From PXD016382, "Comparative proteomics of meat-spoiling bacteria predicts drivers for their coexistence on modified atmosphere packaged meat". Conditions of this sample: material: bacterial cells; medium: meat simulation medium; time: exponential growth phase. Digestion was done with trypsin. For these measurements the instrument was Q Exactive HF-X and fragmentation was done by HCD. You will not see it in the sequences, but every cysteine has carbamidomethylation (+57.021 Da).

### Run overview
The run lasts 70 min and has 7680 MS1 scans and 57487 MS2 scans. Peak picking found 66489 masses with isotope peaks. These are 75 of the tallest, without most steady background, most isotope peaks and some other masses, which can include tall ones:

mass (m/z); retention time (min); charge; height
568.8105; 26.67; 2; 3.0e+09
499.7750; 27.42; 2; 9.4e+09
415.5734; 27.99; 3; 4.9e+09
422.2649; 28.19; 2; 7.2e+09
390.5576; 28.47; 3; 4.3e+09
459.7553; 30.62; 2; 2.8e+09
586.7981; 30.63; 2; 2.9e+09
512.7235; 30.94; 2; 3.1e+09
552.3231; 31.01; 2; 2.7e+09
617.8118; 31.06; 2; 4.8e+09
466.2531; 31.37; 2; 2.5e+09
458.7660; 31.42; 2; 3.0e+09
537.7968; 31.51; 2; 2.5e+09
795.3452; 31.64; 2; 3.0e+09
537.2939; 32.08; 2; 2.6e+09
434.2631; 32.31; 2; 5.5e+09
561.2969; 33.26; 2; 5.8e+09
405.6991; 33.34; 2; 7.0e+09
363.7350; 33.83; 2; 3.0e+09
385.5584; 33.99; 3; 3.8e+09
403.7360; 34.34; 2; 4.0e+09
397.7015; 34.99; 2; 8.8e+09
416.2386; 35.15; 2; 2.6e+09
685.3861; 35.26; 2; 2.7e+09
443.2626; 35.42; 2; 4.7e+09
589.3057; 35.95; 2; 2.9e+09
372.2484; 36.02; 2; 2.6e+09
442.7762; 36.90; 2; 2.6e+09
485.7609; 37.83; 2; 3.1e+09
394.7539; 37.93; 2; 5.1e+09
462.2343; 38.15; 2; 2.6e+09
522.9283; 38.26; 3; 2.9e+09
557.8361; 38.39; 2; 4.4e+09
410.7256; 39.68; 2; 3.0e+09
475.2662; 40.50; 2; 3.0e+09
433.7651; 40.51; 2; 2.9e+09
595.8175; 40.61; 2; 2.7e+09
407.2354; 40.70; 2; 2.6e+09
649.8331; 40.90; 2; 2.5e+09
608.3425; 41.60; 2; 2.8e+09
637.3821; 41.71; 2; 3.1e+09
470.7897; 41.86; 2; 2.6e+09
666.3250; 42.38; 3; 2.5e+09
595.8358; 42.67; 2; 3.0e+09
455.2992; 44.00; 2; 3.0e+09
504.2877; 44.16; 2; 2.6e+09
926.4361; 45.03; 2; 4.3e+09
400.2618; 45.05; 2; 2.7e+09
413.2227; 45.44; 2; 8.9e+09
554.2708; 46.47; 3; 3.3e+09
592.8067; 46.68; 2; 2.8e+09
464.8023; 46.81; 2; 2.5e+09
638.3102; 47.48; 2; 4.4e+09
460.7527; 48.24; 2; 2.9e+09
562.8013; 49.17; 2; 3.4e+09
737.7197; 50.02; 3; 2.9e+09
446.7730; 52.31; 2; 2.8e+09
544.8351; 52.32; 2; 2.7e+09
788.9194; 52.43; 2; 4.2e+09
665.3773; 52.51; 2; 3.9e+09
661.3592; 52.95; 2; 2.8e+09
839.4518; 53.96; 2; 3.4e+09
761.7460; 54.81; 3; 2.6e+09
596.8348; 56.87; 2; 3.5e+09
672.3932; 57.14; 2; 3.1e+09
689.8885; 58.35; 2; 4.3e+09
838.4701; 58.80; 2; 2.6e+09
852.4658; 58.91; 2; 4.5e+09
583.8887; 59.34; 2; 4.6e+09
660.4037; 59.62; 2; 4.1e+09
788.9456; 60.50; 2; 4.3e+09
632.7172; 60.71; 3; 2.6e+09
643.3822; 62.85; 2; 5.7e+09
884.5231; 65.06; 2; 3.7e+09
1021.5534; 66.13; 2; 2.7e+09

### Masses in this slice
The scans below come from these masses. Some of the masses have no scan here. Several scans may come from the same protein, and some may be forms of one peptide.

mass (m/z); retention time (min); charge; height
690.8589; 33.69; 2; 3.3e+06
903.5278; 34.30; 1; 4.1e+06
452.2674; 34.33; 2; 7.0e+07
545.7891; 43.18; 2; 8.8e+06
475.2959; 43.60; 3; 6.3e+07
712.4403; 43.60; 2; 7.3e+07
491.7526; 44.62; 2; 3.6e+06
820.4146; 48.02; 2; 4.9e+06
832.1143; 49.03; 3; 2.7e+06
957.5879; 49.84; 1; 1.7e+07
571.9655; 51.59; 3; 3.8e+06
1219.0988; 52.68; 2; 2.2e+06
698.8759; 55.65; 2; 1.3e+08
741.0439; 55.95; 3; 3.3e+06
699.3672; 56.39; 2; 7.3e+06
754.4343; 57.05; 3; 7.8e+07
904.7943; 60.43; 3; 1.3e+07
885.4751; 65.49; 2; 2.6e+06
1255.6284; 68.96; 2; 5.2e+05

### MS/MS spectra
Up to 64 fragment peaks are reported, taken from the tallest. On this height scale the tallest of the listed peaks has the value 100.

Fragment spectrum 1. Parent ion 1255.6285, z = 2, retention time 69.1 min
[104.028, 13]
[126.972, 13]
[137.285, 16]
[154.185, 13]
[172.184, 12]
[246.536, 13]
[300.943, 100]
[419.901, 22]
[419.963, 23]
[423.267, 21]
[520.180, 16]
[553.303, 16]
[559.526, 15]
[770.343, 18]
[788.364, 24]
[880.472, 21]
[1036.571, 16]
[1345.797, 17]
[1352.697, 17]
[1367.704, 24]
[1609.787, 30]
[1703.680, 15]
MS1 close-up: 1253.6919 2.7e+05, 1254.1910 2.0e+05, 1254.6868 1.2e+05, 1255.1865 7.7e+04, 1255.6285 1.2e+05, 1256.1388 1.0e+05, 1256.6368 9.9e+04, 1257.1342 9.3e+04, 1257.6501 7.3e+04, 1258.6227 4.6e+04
Leading candidate: TEDPMTIINQMEAGVSAEAVYIK, 90%
Protein: UDP-N-acetylmuramoyl-L-alanyl-D-glutamate--2,6-diaminopimelate ligase (murE, A0A1D2LWG4)
Fragment annotation:
* 423.267 = y3
* 770.343 = b7-18
* 788.364 = b7
* 880.472 = y8
* 1036.571 = y10
* 1367.704 = y13
* 1609.787 = y15

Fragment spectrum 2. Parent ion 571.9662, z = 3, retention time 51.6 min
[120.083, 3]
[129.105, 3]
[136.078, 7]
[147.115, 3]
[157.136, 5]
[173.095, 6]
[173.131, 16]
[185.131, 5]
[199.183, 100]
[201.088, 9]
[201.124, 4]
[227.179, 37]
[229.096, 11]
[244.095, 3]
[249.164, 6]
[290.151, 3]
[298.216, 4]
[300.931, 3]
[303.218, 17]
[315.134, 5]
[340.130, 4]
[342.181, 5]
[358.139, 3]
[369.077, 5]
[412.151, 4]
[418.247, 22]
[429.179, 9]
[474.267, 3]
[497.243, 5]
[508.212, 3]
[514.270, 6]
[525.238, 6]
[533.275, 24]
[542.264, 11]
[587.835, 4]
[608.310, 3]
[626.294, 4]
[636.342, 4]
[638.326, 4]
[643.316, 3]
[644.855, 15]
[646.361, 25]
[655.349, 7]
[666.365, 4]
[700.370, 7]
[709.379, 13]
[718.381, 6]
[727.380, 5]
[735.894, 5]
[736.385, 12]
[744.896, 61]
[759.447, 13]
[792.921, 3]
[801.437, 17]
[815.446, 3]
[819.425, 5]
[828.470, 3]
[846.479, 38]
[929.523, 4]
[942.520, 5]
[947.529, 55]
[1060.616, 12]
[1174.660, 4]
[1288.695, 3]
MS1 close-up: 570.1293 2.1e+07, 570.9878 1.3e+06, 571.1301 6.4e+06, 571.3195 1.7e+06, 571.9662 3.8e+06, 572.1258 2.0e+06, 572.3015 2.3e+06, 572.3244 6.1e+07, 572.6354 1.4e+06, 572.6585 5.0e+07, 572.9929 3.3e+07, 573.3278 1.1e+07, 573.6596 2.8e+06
Leading candidate: DYFDLTLISKENQK, 55%; else DYFDLLTISKENQK, 10%
The order of two neighbouring residues is in doubt.
Protein: RNA polymerase recycling motor HelD (helD, A0AAW9JSN7, Carnobacterium maltaromaticum), if the peptide is right
Fragment annotation (best match):
* 120.083 = imm F
* 129.105 = y1-18
* 136.078 = imm Y
* 147.115 = y1
* 646.361 = y5
* 828.470 = y7-18
* 846.479 = y7
* 1060.616 = y9
Probable second peptide in the scan: LLAENNLTSLIDDRK [z=3] - b2 227.179, b3 298.216, y2 303.218, y3 418.247, y4 533.275, b6 655.349, y6 759.447, y8 947.529, y10 1174.660, y11 1288.695

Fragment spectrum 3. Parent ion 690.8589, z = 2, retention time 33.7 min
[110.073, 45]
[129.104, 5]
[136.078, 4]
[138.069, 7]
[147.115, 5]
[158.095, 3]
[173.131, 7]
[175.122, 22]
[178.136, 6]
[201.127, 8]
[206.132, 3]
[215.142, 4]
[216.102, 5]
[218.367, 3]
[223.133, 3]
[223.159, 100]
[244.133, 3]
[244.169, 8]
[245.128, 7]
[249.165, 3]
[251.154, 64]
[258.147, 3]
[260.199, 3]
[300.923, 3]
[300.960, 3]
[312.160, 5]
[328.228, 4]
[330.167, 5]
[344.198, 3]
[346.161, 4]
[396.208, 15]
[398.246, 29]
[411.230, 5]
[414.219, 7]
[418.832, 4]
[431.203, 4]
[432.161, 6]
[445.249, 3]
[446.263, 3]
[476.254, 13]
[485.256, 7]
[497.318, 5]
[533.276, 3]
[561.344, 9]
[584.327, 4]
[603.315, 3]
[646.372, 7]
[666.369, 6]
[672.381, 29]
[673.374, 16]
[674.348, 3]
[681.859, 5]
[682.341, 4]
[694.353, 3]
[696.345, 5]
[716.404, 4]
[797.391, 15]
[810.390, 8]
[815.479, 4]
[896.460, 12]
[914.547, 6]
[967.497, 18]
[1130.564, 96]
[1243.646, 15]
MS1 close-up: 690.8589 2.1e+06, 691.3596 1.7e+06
Leading candidate: HIYAVTYTQER, 99%
Protein: DUF1798 domain-containing protein (BTBSAS_210021, A0A1D2K9D3)
Fragment annotation:
* 110.073 = imm H
* 136.078 = imm Y
* 158.095 = y1-17
* 173.131 = internal VT-28
* 175.122 = y1
* 201.127 = internal VT
* 223.159 = a2
* 251.154 = b2
* 396.208 = b3-18
* 414.219 = b3
* 485.256 = b4
* 533.276 = y4
* 584.327 = b5
* 681.859 = prec-18^2+
* 682.341 = prec-17^2+
* 696.345 = y5
* 797.391 = y6
* 896.460 = y7
* 967.497 = y8
* 1130.564 = y9
* 1243.646 = y10

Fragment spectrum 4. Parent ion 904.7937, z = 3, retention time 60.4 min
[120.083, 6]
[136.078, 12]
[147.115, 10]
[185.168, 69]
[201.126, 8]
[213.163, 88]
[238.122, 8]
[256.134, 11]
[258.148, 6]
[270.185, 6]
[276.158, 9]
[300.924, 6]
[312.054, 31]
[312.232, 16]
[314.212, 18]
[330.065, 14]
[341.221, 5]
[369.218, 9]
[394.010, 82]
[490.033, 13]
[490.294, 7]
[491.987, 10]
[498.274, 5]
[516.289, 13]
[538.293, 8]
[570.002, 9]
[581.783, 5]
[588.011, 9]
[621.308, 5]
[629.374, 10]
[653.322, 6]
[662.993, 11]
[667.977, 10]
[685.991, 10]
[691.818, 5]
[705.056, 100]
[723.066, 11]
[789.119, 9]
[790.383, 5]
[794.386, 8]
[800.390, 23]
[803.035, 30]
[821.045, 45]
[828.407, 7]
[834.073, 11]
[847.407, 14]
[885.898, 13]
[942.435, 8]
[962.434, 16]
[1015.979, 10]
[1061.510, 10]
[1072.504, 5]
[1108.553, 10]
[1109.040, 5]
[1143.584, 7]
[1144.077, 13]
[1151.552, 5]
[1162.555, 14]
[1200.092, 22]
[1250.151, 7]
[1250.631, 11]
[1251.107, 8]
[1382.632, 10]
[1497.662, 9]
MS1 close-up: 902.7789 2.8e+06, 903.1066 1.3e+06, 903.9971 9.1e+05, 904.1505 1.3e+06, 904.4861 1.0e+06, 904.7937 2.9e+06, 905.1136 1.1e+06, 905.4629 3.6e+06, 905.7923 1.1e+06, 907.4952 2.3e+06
Leading candidate: LVTPGTLFICIDGYTVDGHDYVEK, 99%
Protein: UDP-N-acetylmuramoyl-L-alanyl-D-glutamate--2,6-diaminopimelate ligase (murE, A0A1D2LWG4)
Fragment annotation:
* 120.083 = imm F
* 136.078 = imm Y
* 147.115 = y1
* 185.168 = a2
* 213.163 = b2
* 238.122 = internal TPG-18
* 256.134 = internal TPG
* 258.148 = y2-18
* 276.158 = y2
* 314.212 = b3
* 369.218 = internal PGTL
* 516.289 = internal PGTLF
* 538.293 = y4
* 581.783 = y10^2+
* 629.374 = internal PGTLFI
* 653.322 = y5
* 691.818 = y12^2+
* 790.383 = y6
* 800.390 = y21^3+
* 834.073 = y22^3+
* 847.407 = y7
* 885.898 = y15^2+
* 942.435 = y16^2+
* 962.434 = y8
* 1015.979 = y17^2+
* 1061.510 = y9
* 1151.552 = y20^2+
* 1162.555 = y10
* 1200.092 = y21^2+
* 1382.632 = y12
* 1497.662 = y13

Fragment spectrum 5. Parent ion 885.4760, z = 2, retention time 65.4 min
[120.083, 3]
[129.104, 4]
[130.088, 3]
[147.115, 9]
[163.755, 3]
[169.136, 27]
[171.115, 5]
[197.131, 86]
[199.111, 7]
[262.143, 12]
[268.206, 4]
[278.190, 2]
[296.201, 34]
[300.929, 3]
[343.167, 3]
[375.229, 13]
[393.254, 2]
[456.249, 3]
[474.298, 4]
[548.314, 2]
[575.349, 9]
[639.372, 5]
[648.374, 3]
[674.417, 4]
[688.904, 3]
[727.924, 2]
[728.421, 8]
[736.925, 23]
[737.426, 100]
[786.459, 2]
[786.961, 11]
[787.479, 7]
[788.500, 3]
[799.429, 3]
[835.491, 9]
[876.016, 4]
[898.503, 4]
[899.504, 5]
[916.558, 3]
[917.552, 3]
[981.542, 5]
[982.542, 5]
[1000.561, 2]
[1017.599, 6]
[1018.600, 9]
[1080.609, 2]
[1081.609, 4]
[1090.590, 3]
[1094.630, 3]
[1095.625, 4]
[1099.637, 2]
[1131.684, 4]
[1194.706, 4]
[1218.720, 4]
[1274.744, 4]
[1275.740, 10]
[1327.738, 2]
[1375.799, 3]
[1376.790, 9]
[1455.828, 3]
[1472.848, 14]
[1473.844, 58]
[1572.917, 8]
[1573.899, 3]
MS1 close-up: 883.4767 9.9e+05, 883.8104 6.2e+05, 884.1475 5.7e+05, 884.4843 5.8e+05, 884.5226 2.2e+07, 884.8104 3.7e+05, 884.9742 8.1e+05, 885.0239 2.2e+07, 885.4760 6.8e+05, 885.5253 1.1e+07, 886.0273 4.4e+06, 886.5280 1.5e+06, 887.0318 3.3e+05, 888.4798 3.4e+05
Leading candidate: unassigned

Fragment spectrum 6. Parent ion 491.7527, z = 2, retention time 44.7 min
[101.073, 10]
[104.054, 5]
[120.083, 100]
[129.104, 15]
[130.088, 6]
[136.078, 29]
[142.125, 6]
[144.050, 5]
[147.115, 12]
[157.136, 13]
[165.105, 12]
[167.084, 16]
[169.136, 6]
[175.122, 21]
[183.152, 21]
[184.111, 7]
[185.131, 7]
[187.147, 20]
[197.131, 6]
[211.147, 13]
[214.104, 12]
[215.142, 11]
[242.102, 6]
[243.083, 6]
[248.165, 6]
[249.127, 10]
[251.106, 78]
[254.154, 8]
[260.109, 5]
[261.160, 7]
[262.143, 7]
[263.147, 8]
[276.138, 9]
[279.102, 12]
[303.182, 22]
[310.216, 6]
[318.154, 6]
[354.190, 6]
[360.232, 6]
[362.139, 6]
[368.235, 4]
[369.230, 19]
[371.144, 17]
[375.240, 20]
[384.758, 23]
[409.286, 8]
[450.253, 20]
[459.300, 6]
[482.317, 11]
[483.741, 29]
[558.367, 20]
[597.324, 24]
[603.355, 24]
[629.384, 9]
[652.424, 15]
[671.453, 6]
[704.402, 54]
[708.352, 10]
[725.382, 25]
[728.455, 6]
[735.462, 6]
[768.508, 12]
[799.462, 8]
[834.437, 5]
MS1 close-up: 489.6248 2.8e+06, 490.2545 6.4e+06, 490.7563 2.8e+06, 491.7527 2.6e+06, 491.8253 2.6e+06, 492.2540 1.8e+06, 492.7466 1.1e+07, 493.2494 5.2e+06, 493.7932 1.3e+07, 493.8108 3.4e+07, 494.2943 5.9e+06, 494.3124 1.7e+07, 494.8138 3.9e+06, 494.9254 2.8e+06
Leading candidate: DYTLDSLR, 90%
Protein: Efflux ABC transporter (ATP-binding protein) (bmrC, A0A2X0QUT4)
Fragment annotation:
* 136.078 = imm Y
* 175.122 = y1
* 251.106 = a2
* 279.102 = b2
* 362.139 = b3-18
* 375.240 = y3
* 603.355 = y5
* 704.402 = y6
Probable second peptide in the scan: AIM(+15.99)GLLPPR [z=2] - b2 185.131, y3 369.230, y4 482.317, y6 652.424, y7 799.462

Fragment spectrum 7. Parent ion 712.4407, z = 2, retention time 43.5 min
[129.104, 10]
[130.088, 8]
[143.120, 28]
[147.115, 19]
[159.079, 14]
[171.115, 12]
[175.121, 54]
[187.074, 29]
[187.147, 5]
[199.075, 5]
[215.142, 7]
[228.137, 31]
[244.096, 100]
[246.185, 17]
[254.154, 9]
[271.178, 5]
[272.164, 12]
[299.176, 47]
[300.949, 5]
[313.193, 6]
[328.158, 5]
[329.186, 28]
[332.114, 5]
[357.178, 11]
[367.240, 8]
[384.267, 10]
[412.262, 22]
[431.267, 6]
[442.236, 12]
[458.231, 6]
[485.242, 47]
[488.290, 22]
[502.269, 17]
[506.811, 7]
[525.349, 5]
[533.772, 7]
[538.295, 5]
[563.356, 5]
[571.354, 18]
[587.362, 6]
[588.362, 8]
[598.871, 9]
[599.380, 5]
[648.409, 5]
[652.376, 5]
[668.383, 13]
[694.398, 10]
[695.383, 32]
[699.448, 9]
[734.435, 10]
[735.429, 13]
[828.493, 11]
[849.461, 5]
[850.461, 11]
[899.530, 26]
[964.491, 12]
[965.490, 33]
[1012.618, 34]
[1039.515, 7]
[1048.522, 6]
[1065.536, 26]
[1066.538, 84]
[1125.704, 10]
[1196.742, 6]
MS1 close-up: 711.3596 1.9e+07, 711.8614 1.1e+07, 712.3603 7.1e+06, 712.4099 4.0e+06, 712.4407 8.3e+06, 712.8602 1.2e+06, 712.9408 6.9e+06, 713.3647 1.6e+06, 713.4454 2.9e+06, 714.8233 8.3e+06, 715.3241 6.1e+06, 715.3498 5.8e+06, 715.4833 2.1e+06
Leading candidate: GAVAILAEKPVEVK, 99%
Protein: UDP-N-acetylmuramoyl-L-alanyl-D-glutamate--2,6-diaminopimelate ligase (murE, A0A1D2LWG4)
Fragment annotation:
* 129.104 = y1-18
* 130.088 = y1-17
* 147.115 = y1
* 228.137 = b3
* 246.185 = y2
* 271.178 = a4
* 299.176 = b4
* 329.186 = internal AEK
* 384.267 = a5
* 412.262 = b5
* 506.811 = y9^2+
* 525.349 = b6
* 563.356 = y10^2+
* 571.354 = y5
* 598.871 = y11^2+
* 648.409 = y12^2+
* 699.448 = y6
* 828.493 = y7
* 899.530 = y8
* 1012.618 = y9
* 1125.704 = y10
* 1196.742 = y11

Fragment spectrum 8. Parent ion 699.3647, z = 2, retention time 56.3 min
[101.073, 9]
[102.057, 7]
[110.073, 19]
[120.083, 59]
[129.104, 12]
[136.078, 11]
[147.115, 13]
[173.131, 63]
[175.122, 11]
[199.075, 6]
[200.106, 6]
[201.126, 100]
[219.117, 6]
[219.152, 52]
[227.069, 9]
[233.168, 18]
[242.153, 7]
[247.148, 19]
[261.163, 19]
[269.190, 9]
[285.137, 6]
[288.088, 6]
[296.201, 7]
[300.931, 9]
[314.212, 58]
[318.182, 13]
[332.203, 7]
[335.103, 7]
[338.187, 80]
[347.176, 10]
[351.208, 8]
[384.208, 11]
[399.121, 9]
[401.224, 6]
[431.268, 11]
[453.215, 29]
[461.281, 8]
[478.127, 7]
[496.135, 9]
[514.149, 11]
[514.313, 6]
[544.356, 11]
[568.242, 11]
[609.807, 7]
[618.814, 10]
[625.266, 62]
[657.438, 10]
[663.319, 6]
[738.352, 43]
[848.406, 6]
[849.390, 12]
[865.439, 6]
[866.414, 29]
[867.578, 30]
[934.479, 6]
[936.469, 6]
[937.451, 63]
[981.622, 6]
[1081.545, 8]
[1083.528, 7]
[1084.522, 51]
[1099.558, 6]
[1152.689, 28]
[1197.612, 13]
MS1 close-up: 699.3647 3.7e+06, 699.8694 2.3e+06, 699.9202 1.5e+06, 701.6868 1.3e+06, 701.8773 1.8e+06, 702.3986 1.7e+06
Leading candidate: SLLFAQLGN(+0.98)DYR, 99%
Protein: UDP-N-acetylmuramoyl-L-alanyl-D-glutamate--2,6-diaminopimelate ligase (murE, A0A1D2LWG4)
Fragment annotation:
* 101.073 = imm Q
* 120.083 = imm F
* 136.078 = imm Y
* 173.131 = a2
* 175.122 = y1
* 200.106 = internal AQ
* 201.126 = b2
* 219.117 = internal FA
* 233.168 = internal LF-28
* 242.153 = internal QL
* 261.163 = internal LF
* 288.088 = internal GN(+0.98)D
* 296.201 = b3-18
* 314.212 = b3
* 332.203 = internal LFA
* 338.187 = y2
* 347.176 = internal FAQ
* 453.215 = y3
* 461.281 = b4
* 514.313 = b5-18
* 568.242 = y4
* 625.266 = y5
* 738.352 = y6
* 848.406 = y7-18
* 849.390 = y7-17
* 866.414 = y7
* 937.451 = y8
* 1084.522 = y9
* 1197.612 = y10

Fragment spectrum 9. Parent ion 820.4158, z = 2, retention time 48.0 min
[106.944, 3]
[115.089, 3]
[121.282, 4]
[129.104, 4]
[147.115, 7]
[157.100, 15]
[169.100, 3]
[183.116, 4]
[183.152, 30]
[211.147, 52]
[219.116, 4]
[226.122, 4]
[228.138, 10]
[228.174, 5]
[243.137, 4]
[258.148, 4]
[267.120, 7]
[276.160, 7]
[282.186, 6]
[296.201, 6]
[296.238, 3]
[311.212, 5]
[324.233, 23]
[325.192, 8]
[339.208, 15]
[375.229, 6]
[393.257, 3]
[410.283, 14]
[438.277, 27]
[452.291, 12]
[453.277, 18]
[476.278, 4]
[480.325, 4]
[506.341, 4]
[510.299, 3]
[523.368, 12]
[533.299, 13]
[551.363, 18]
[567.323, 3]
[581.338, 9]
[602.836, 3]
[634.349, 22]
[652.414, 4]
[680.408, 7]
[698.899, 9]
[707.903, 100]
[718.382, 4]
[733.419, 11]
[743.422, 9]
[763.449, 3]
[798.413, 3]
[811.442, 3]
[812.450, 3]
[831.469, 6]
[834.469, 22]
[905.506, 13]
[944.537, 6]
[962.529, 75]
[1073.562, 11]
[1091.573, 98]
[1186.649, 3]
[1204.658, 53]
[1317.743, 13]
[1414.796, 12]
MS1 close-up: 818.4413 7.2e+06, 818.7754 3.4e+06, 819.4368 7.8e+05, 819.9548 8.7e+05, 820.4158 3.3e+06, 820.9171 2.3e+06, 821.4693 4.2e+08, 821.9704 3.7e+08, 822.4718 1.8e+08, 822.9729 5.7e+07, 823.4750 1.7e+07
Leading candidate: YMSDAQIITAGDNLK, 90%
Protein: DUF1798 domain-containing protein (BTBSAS_210021, A0A1D2K9D3)
Fragment annotation:
* 147.115 = y1
* 267.120 = a2
* 718.382 = y7
* 831.469 = y8
* 944.537 = y9

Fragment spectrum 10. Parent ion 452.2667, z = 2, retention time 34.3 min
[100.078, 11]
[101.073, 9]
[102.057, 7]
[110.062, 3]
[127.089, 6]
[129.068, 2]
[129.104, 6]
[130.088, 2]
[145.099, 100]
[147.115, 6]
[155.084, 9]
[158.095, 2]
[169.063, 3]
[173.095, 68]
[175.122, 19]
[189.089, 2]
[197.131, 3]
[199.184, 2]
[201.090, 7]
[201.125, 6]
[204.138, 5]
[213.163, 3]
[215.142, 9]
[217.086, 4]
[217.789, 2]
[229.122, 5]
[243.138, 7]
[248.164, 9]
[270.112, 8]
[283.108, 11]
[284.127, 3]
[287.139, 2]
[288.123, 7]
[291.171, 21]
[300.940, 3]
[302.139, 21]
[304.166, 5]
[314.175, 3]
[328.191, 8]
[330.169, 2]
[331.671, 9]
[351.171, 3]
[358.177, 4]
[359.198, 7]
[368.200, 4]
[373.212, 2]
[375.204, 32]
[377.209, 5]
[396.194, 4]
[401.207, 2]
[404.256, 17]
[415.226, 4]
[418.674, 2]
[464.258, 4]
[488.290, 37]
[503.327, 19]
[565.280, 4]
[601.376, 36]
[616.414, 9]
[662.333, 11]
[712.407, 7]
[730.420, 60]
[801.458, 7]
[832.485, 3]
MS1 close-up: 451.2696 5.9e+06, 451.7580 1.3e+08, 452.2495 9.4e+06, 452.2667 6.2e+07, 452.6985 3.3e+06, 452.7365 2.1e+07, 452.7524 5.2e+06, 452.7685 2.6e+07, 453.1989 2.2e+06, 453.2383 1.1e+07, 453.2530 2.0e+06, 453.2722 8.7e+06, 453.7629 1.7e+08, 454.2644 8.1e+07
Leading candidate: ATDIVISGK, 99%
Protein: UDP-N-acetylmuramoyl-L-alanyl-D-glutamate--2,6-diaminopimelate ligase (murE, A0A1D2LWG4)
Fragment annotation:
* 129.104 = y1-18
* 130.088 = y1-17
* 145.099 = a2
* 147.115 = y1
* 155.084 = b2-18
* 173.095 = b2
* 204.138 = y2
* 270.112 = b3-18
* 288.123 = b3
* 291.171 = y3
* 328.191 = internal DIV
* 330.169 = internal TDI
* 373.212 = a4
* 401.207 = b4
* 404.256 = y4
* 503.327 = y5
* 616.414 = y6
* 832.485 = y8

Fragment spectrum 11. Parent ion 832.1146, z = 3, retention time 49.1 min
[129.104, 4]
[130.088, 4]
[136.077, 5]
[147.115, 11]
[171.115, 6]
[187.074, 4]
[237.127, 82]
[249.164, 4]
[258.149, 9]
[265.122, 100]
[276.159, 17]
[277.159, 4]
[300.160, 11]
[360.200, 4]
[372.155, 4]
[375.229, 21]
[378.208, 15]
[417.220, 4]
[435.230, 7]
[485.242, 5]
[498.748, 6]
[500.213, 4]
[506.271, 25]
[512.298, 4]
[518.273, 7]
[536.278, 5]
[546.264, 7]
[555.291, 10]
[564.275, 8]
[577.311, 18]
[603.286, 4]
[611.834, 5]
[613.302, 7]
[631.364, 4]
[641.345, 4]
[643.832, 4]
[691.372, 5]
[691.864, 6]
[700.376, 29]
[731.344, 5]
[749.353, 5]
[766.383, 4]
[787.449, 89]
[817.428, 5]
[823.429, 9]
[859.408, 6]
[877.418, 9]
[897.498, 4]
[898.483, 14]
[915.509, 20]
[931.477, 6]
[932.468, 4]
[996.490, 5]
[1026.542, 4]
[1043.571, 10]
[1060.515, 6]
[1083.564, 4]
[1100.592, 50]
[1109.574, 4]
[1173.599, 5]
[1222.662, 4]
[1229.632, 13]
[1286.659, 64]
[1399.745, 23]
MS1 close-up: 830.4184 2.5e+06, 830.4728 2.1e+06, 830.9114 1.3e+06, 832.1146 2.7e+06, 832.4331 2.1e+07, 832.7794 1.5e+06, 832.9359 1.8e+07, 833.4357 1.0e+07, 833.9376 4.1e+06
Leading candidate: LSSVQHSEQILVLENGELAQSGR, 90%
Protein: Efflux ABC transporter (ATP-binding protein) (bmrC, A0A2X0QUT4)
Fragment annotation:
* 498.748 = b9^2+
* 518.273 = y5
* 555.291 = b10^2+
* 611.834 = b11^2+
* 631.364 = y6
* 817.428 = y8
* 931.477 = y9
* 996.490 = b9
* 1060.515 = y10
* 1109.574 = b10
* 1173.599 = y11
* 1222.662 = b11
Probable second peptide in the scan: TYLGEGQQPLAMVEK [z=2] - y1 147.115, b2 265.122, y2 276.159, y3 375.229, b3 378.208, b4 435.230, y4 506.271, b5 564.275, y5 577.311, b7 749.353, y7 787.449, b8 877.418, y8 915.509, y9 1043.571, y10 1100.592, y11 1229.632, y12 1286.659, y13 1399.745

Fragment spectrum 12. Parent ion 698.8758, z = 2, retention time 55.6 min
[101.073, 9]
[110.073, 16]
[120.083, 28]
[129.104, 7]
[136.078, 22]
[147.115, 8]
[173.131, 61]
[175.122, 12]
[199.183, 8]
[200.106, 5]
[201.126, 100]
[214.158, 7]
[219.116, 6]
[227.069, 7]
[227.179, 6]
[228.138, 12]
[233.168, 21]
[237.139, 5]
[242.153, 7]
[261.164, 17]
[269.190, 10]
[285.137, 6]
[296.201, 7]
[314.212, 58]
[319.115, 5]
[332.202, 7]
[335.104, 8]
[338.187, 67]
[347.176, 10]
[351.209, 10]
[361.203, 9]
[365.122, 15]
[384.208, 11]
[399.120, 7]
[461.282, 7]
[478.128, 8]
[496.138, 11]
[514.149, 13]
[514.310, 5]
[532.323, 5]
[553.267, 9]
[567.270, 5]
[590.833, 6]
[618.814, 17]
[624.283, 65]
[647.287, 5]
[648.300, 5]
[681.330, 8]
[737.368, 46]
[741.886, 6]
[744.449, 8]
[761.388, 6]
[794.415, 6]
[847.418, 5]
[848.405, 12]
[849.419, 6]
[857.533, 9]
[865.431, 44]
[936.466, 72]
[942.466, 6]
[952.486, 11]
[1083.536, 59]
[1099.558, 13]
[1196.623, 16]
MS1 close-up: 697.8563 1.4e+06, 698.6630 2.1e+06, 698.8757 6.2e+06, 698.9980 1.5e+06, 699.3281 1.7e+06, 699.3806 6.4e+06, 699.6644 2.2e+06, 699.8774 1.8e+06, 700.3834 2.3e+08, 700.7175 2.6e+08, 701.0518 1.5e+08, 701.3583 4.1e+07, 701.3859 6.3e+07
Against scan 8, this peptide measures about 0.98 Da lighter. The peaks in common include scan 8's b2, b3, b4, y1 and y2. Shifted by that mass: scan 8's y5 to 624.283, y6 to 737.368, y7 to 865.431, y8 to 936.466, y9 to 1083.536.
Leading candidate: SLLFAQLGNDYR, 99%
Protein: UDP-N-acetylmuramoyl-L-alanyl-D-glutamate--2,6-diaminopimelate ligase (murE, A0A1D2LWG4)
Fragment annotation:
* 101.073 = imm Q
* 120.083 = imm F
* 136.078 = imm Y
* 173.131 = a2
* 175.122 = y1
* 199.183 = internal LL-28
* 200.106 = internal AQ
* 201.126 = b2
* 214.158 = internal QL-28
* 219.116 = internal FA
* 227.179 = internal LL
* 233.168 = internal LF-28
* 242.153 = internal QL
* 261.164 = internal LF
* 296.201 = b3-18
* 314.212 = b3
* 332.202 = internal LFA
* 338.187 = y2
* 347.176 = internal FAQ
* 461.282 = b4
* 514.310 = b5-18
* 532.323 = b5
* 624.283 = y5
* 737.368 = y6
* 847.418 = y7-18
* 848.405 = y7-17
* 865.431 = y7
* 936.466 = y8
* 1083.536 = y9
* 1196.623 = y10

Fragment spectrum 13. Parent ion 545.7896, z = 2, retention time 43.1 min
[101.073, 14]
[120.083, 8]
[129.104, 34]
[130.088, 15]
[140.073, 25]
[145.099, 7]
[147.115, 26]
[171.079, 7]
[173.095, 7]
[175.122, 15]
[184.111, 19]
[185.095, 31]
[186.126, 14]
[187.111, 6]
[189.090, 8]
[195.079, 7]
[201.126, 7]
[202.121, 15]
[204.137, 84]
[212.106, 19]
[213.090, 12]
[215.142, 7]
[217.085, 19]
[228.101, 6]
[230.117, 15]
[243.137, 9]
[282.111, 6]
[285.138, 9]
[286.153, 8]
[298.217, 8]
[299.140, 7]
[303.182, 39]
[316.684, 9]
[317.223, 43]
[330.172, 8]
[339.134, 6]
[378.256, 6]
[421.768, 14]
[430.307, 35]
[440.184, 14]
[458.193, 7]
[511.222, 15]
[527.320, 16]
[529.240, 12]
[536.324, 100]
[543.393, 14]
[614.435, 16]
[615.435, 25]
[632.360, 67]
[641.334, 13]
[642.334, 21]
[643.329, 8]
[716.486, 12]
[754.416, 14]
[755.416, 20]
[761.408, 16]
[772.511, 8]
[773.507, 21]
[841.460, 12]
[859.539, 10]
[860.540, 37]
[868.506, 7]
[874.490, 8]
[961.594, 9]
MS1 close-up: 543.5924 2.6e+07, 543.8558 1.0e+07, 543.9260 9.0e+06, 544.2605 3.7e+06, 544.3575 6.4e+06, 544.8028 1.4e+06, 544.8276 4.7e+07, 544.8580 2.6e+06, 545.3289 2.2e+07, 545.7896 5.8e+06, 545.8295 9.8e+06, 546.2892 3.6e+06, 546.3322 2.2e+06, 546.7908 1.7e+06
Leading candidate: TDIEPFVNR, 90%
Protein: DUF1798 domain-containing protein (BTBSAS_210021, A0A1D2K9D3)
Fragment annotation:
* 120.083 = imm F
* 175.122 = y1
* 189.090 = a2
* 217.085 = b2
* 316.684 = y5^2+
* 330.172 = b3
* 632.360 = y5
* 761.408 = y6
* 874.490 = y7

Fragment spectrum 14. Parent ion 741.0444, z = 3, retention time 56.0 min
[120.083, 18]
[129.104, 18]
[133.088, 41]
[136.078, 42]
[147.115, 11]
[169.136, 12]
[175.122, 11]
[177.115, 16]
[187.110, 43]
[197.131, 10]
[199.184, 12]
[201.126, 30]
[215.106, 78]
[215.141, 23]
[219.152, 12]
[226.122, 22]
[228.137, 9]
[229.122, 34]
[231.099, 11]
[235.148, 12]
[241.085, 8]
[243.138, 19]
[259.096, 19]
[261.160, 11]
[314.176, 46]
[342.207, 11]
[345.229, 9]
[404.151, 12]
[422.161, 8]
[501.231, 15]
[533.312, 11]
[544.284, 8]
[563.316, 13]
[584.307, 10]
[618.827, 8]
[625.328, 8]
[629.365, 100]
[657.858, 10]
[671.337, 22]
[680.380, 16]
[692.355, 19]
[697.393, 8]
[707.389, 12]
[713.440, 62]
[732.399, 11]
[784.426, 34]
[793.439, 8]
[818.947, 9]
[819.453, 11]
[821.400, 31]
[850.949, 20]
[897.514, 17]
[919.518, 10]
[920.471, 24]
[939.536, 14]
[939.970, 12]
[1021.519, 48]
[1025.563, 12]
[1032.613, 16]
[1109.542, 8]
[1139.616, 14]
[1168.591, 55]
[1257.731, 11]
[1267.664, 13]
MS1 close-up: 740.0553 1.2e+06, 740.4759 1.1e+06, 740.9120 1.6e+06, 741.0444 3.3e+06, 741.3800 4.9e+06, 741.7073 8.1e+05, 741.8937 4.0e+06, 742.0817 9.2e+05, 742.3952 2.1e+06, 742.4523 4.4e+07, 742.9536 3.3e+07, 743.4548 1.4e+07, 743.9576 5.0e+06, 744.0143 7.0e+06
Leading candidate: EEYVDTAVM(+15.99)EVSSHALVLGR, 90%
Protein: UDP-N-acetylmuramoyl-L-alanyl-D-glutamate--2,6-diaminopimelate ligase (murE, A0A1D2LWG4)
Fragment annotation:
* 136.078 = imm Y
* 175.122 = y1
* 231.099 = a2
* 241.085 = b2-18
* 259.096 = b2
* 345.229 = y3
* 404.151 = b3-18
* 422.161 = b3
* 657.858 = y12^2+
* 707.389 = y13^2+
* 784.426 = y15-18^2+
* 793.439 = y15^2+
* 818.947 = y16-64^2+
* 819.453 = y16-64^2+ iso1
* 850.949 = y16^2+
Probable second peptide in the scan: DVVFTVESTLDEK [z=2] - y1 147.115, b2 215.106, b3 314.176, y6 692.355, y7 821.400, y8 920.471, y9 1021.519, y10 1168.591, y11 1267.664

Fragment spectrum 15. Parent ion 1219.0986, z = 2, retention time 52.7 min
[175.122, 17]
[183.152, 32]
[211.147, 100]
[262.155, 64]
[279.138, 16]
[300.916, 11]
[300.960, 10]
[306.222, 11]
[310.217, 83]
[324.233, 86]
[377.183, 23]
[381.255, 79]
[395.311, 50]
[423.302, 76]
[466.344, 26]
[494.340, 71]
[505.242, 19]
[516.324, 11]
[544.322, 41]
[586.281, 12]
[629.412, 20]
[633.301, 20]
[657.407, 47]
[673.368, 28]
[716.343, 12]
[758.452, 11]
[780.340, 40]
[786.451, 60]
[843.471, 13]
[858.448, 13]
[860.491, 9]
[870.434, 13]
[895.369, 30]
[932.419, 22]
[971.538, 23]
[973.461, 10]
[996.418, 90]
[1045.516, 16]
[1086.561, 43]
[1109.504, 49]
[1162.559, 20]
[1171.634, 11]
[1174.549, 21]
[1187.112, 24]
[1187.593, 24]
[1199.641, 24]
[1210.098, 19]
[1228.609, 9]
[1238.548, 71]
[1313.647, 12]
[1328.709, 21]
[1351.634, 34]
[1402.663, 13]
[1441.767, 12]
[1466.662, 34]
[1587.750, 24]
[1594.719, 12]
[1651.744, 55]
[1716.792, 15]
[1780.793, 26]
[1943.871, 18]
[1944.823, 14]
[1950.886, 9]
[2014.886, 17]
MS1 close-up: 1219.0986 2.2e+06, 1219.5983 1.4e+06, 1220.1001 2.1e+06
Leading candidate: LPLVAYEGQDIEITDM(+15.99)QQDSR, 99%
Protein: UDP-N-acetylmuramoyl-L-alanyl-D-glutamate--2,6-diaminopimelate ligase (murE, A0A1D2LWG4)
Fragment annotation:
* 175.122 = y1
* 183.152 = a2
* 211.147 = b2
* 262.155 = y2
* 306.222 = b3-18
* 310.217 = internal PLV
* 324.233 = b3
* 377.183 = y3
* 381.255 = internal PLVA
* 423.302 = b4
* 466.344 = a5
* 494.340 = b5
* 505.242 = y4
* 544.322 = internal PLVAY
* 629.412 = a6
* 633.301 = y5
* 657.407 = b6
* 673.368 = internal PLVAYE
* 716.343 = y6-64
* 758.452 = a7
* 780.340 = y6
* 786.451 = b7
* 843.471 = b8
* 895.369 = y7
* 932.419 = y8-64
* 971.538 = b9
* 996.418 = y8
* 1086.561 = b10
* 1109.504 = y9
* 1162.559 = y20^2+
* 1174.549 = y10-64
* 1199.641 = b11
* 1210.098 = prec-18^2+
* 1238.548 = y10
* 1351.634 = y11
* 1402.663 = y12-64
* 1441.767 = b13
* 1466.662 = y12
* 1587.750 = y14-64
* 1594.719 = y13
* 1651.744 = y14
* 1716.792 = y15-64
* 1780.793 = y15
* 1943.871 = y16
* 1950.886 = y17-64
* 2014.886 = y17

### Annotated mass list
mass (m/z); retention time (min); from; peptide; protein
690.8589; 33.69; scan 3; HIYAVTYTQER; DUF1798 domain-containing protein (A0A1D2K9D3)
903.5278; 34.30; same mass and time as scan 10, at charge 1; ATDIVISGK; murE
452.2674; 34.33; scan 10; ATDIVISGK; murE
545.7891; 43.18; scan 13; TDIEPFVNR; DUF1798 domain-containing protein (A0A1D2K9D3)
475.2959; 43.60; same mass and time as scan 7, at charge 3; GAVAILAEKPVEVK; murE
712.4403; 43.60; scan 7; GAVAILAEKPVEVK; murE
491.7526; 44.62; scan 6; DYTLDSLR; bmrC
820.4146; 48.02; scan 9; YMSDAQIITAGDNLK; DUF1798 domain-containing protein (A0A1D2K9D3)
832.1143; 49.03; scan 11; LSSVQHSEQILVLENGELAQSGR; bmrC
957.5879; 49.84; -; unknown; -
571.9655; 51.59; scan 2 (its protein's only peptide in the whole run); DYFDLTLISKENQK (uncertain); helD, if the peptide is right (rests on one peptide)
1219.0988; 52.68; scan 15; LPLVAYEGQDIEITDM(+15.99)QQDSR; murE
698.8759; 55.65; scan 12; SLLFAQLGNDYR; murE
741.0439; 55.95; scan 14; EEYVDTAVM(+15.99)EVSSHALVLGR; murE
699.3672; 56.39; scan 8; SLLFAQLGN(+0.98)DYR; murE
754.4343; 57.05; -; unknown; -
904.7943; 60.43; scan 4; LVTPGTLFICIDGYTVDGHDYVEK; murE
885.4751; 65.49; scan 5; unknown; -
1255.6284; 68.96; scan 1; TEDPMTIINQMEAGVSAEAVYIK; murE

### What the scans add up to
- Scans 1, 4, 7, 8, 10, 12, 14 and 15: 7 peptides of UDP-N-acetylmuramoyl-L-alanyl-D-glutamate--2,6-diaminopimelate ligase (murE, A0A1D2LWG4). These scans cover residues 10-54, 59-72, 166-185, 218-229, 269-277 and 411-433 of its 488 residues.
- Scans 3, 9 and 13: 3 peptides of DUF1798 domain-containing protein (BTBSAS_210021, A0A1D2K9D3). These scans cover residues 35-43, 66-80 and 99-109 of its 120 residues.
- Scans 6 and 11: 2 peptides of Efflux ABC transporter (ATP-binding protein) (bmrC, A0A2X0QUT4). These scans cover residues 402-409 and 531-553 of its 582 residues.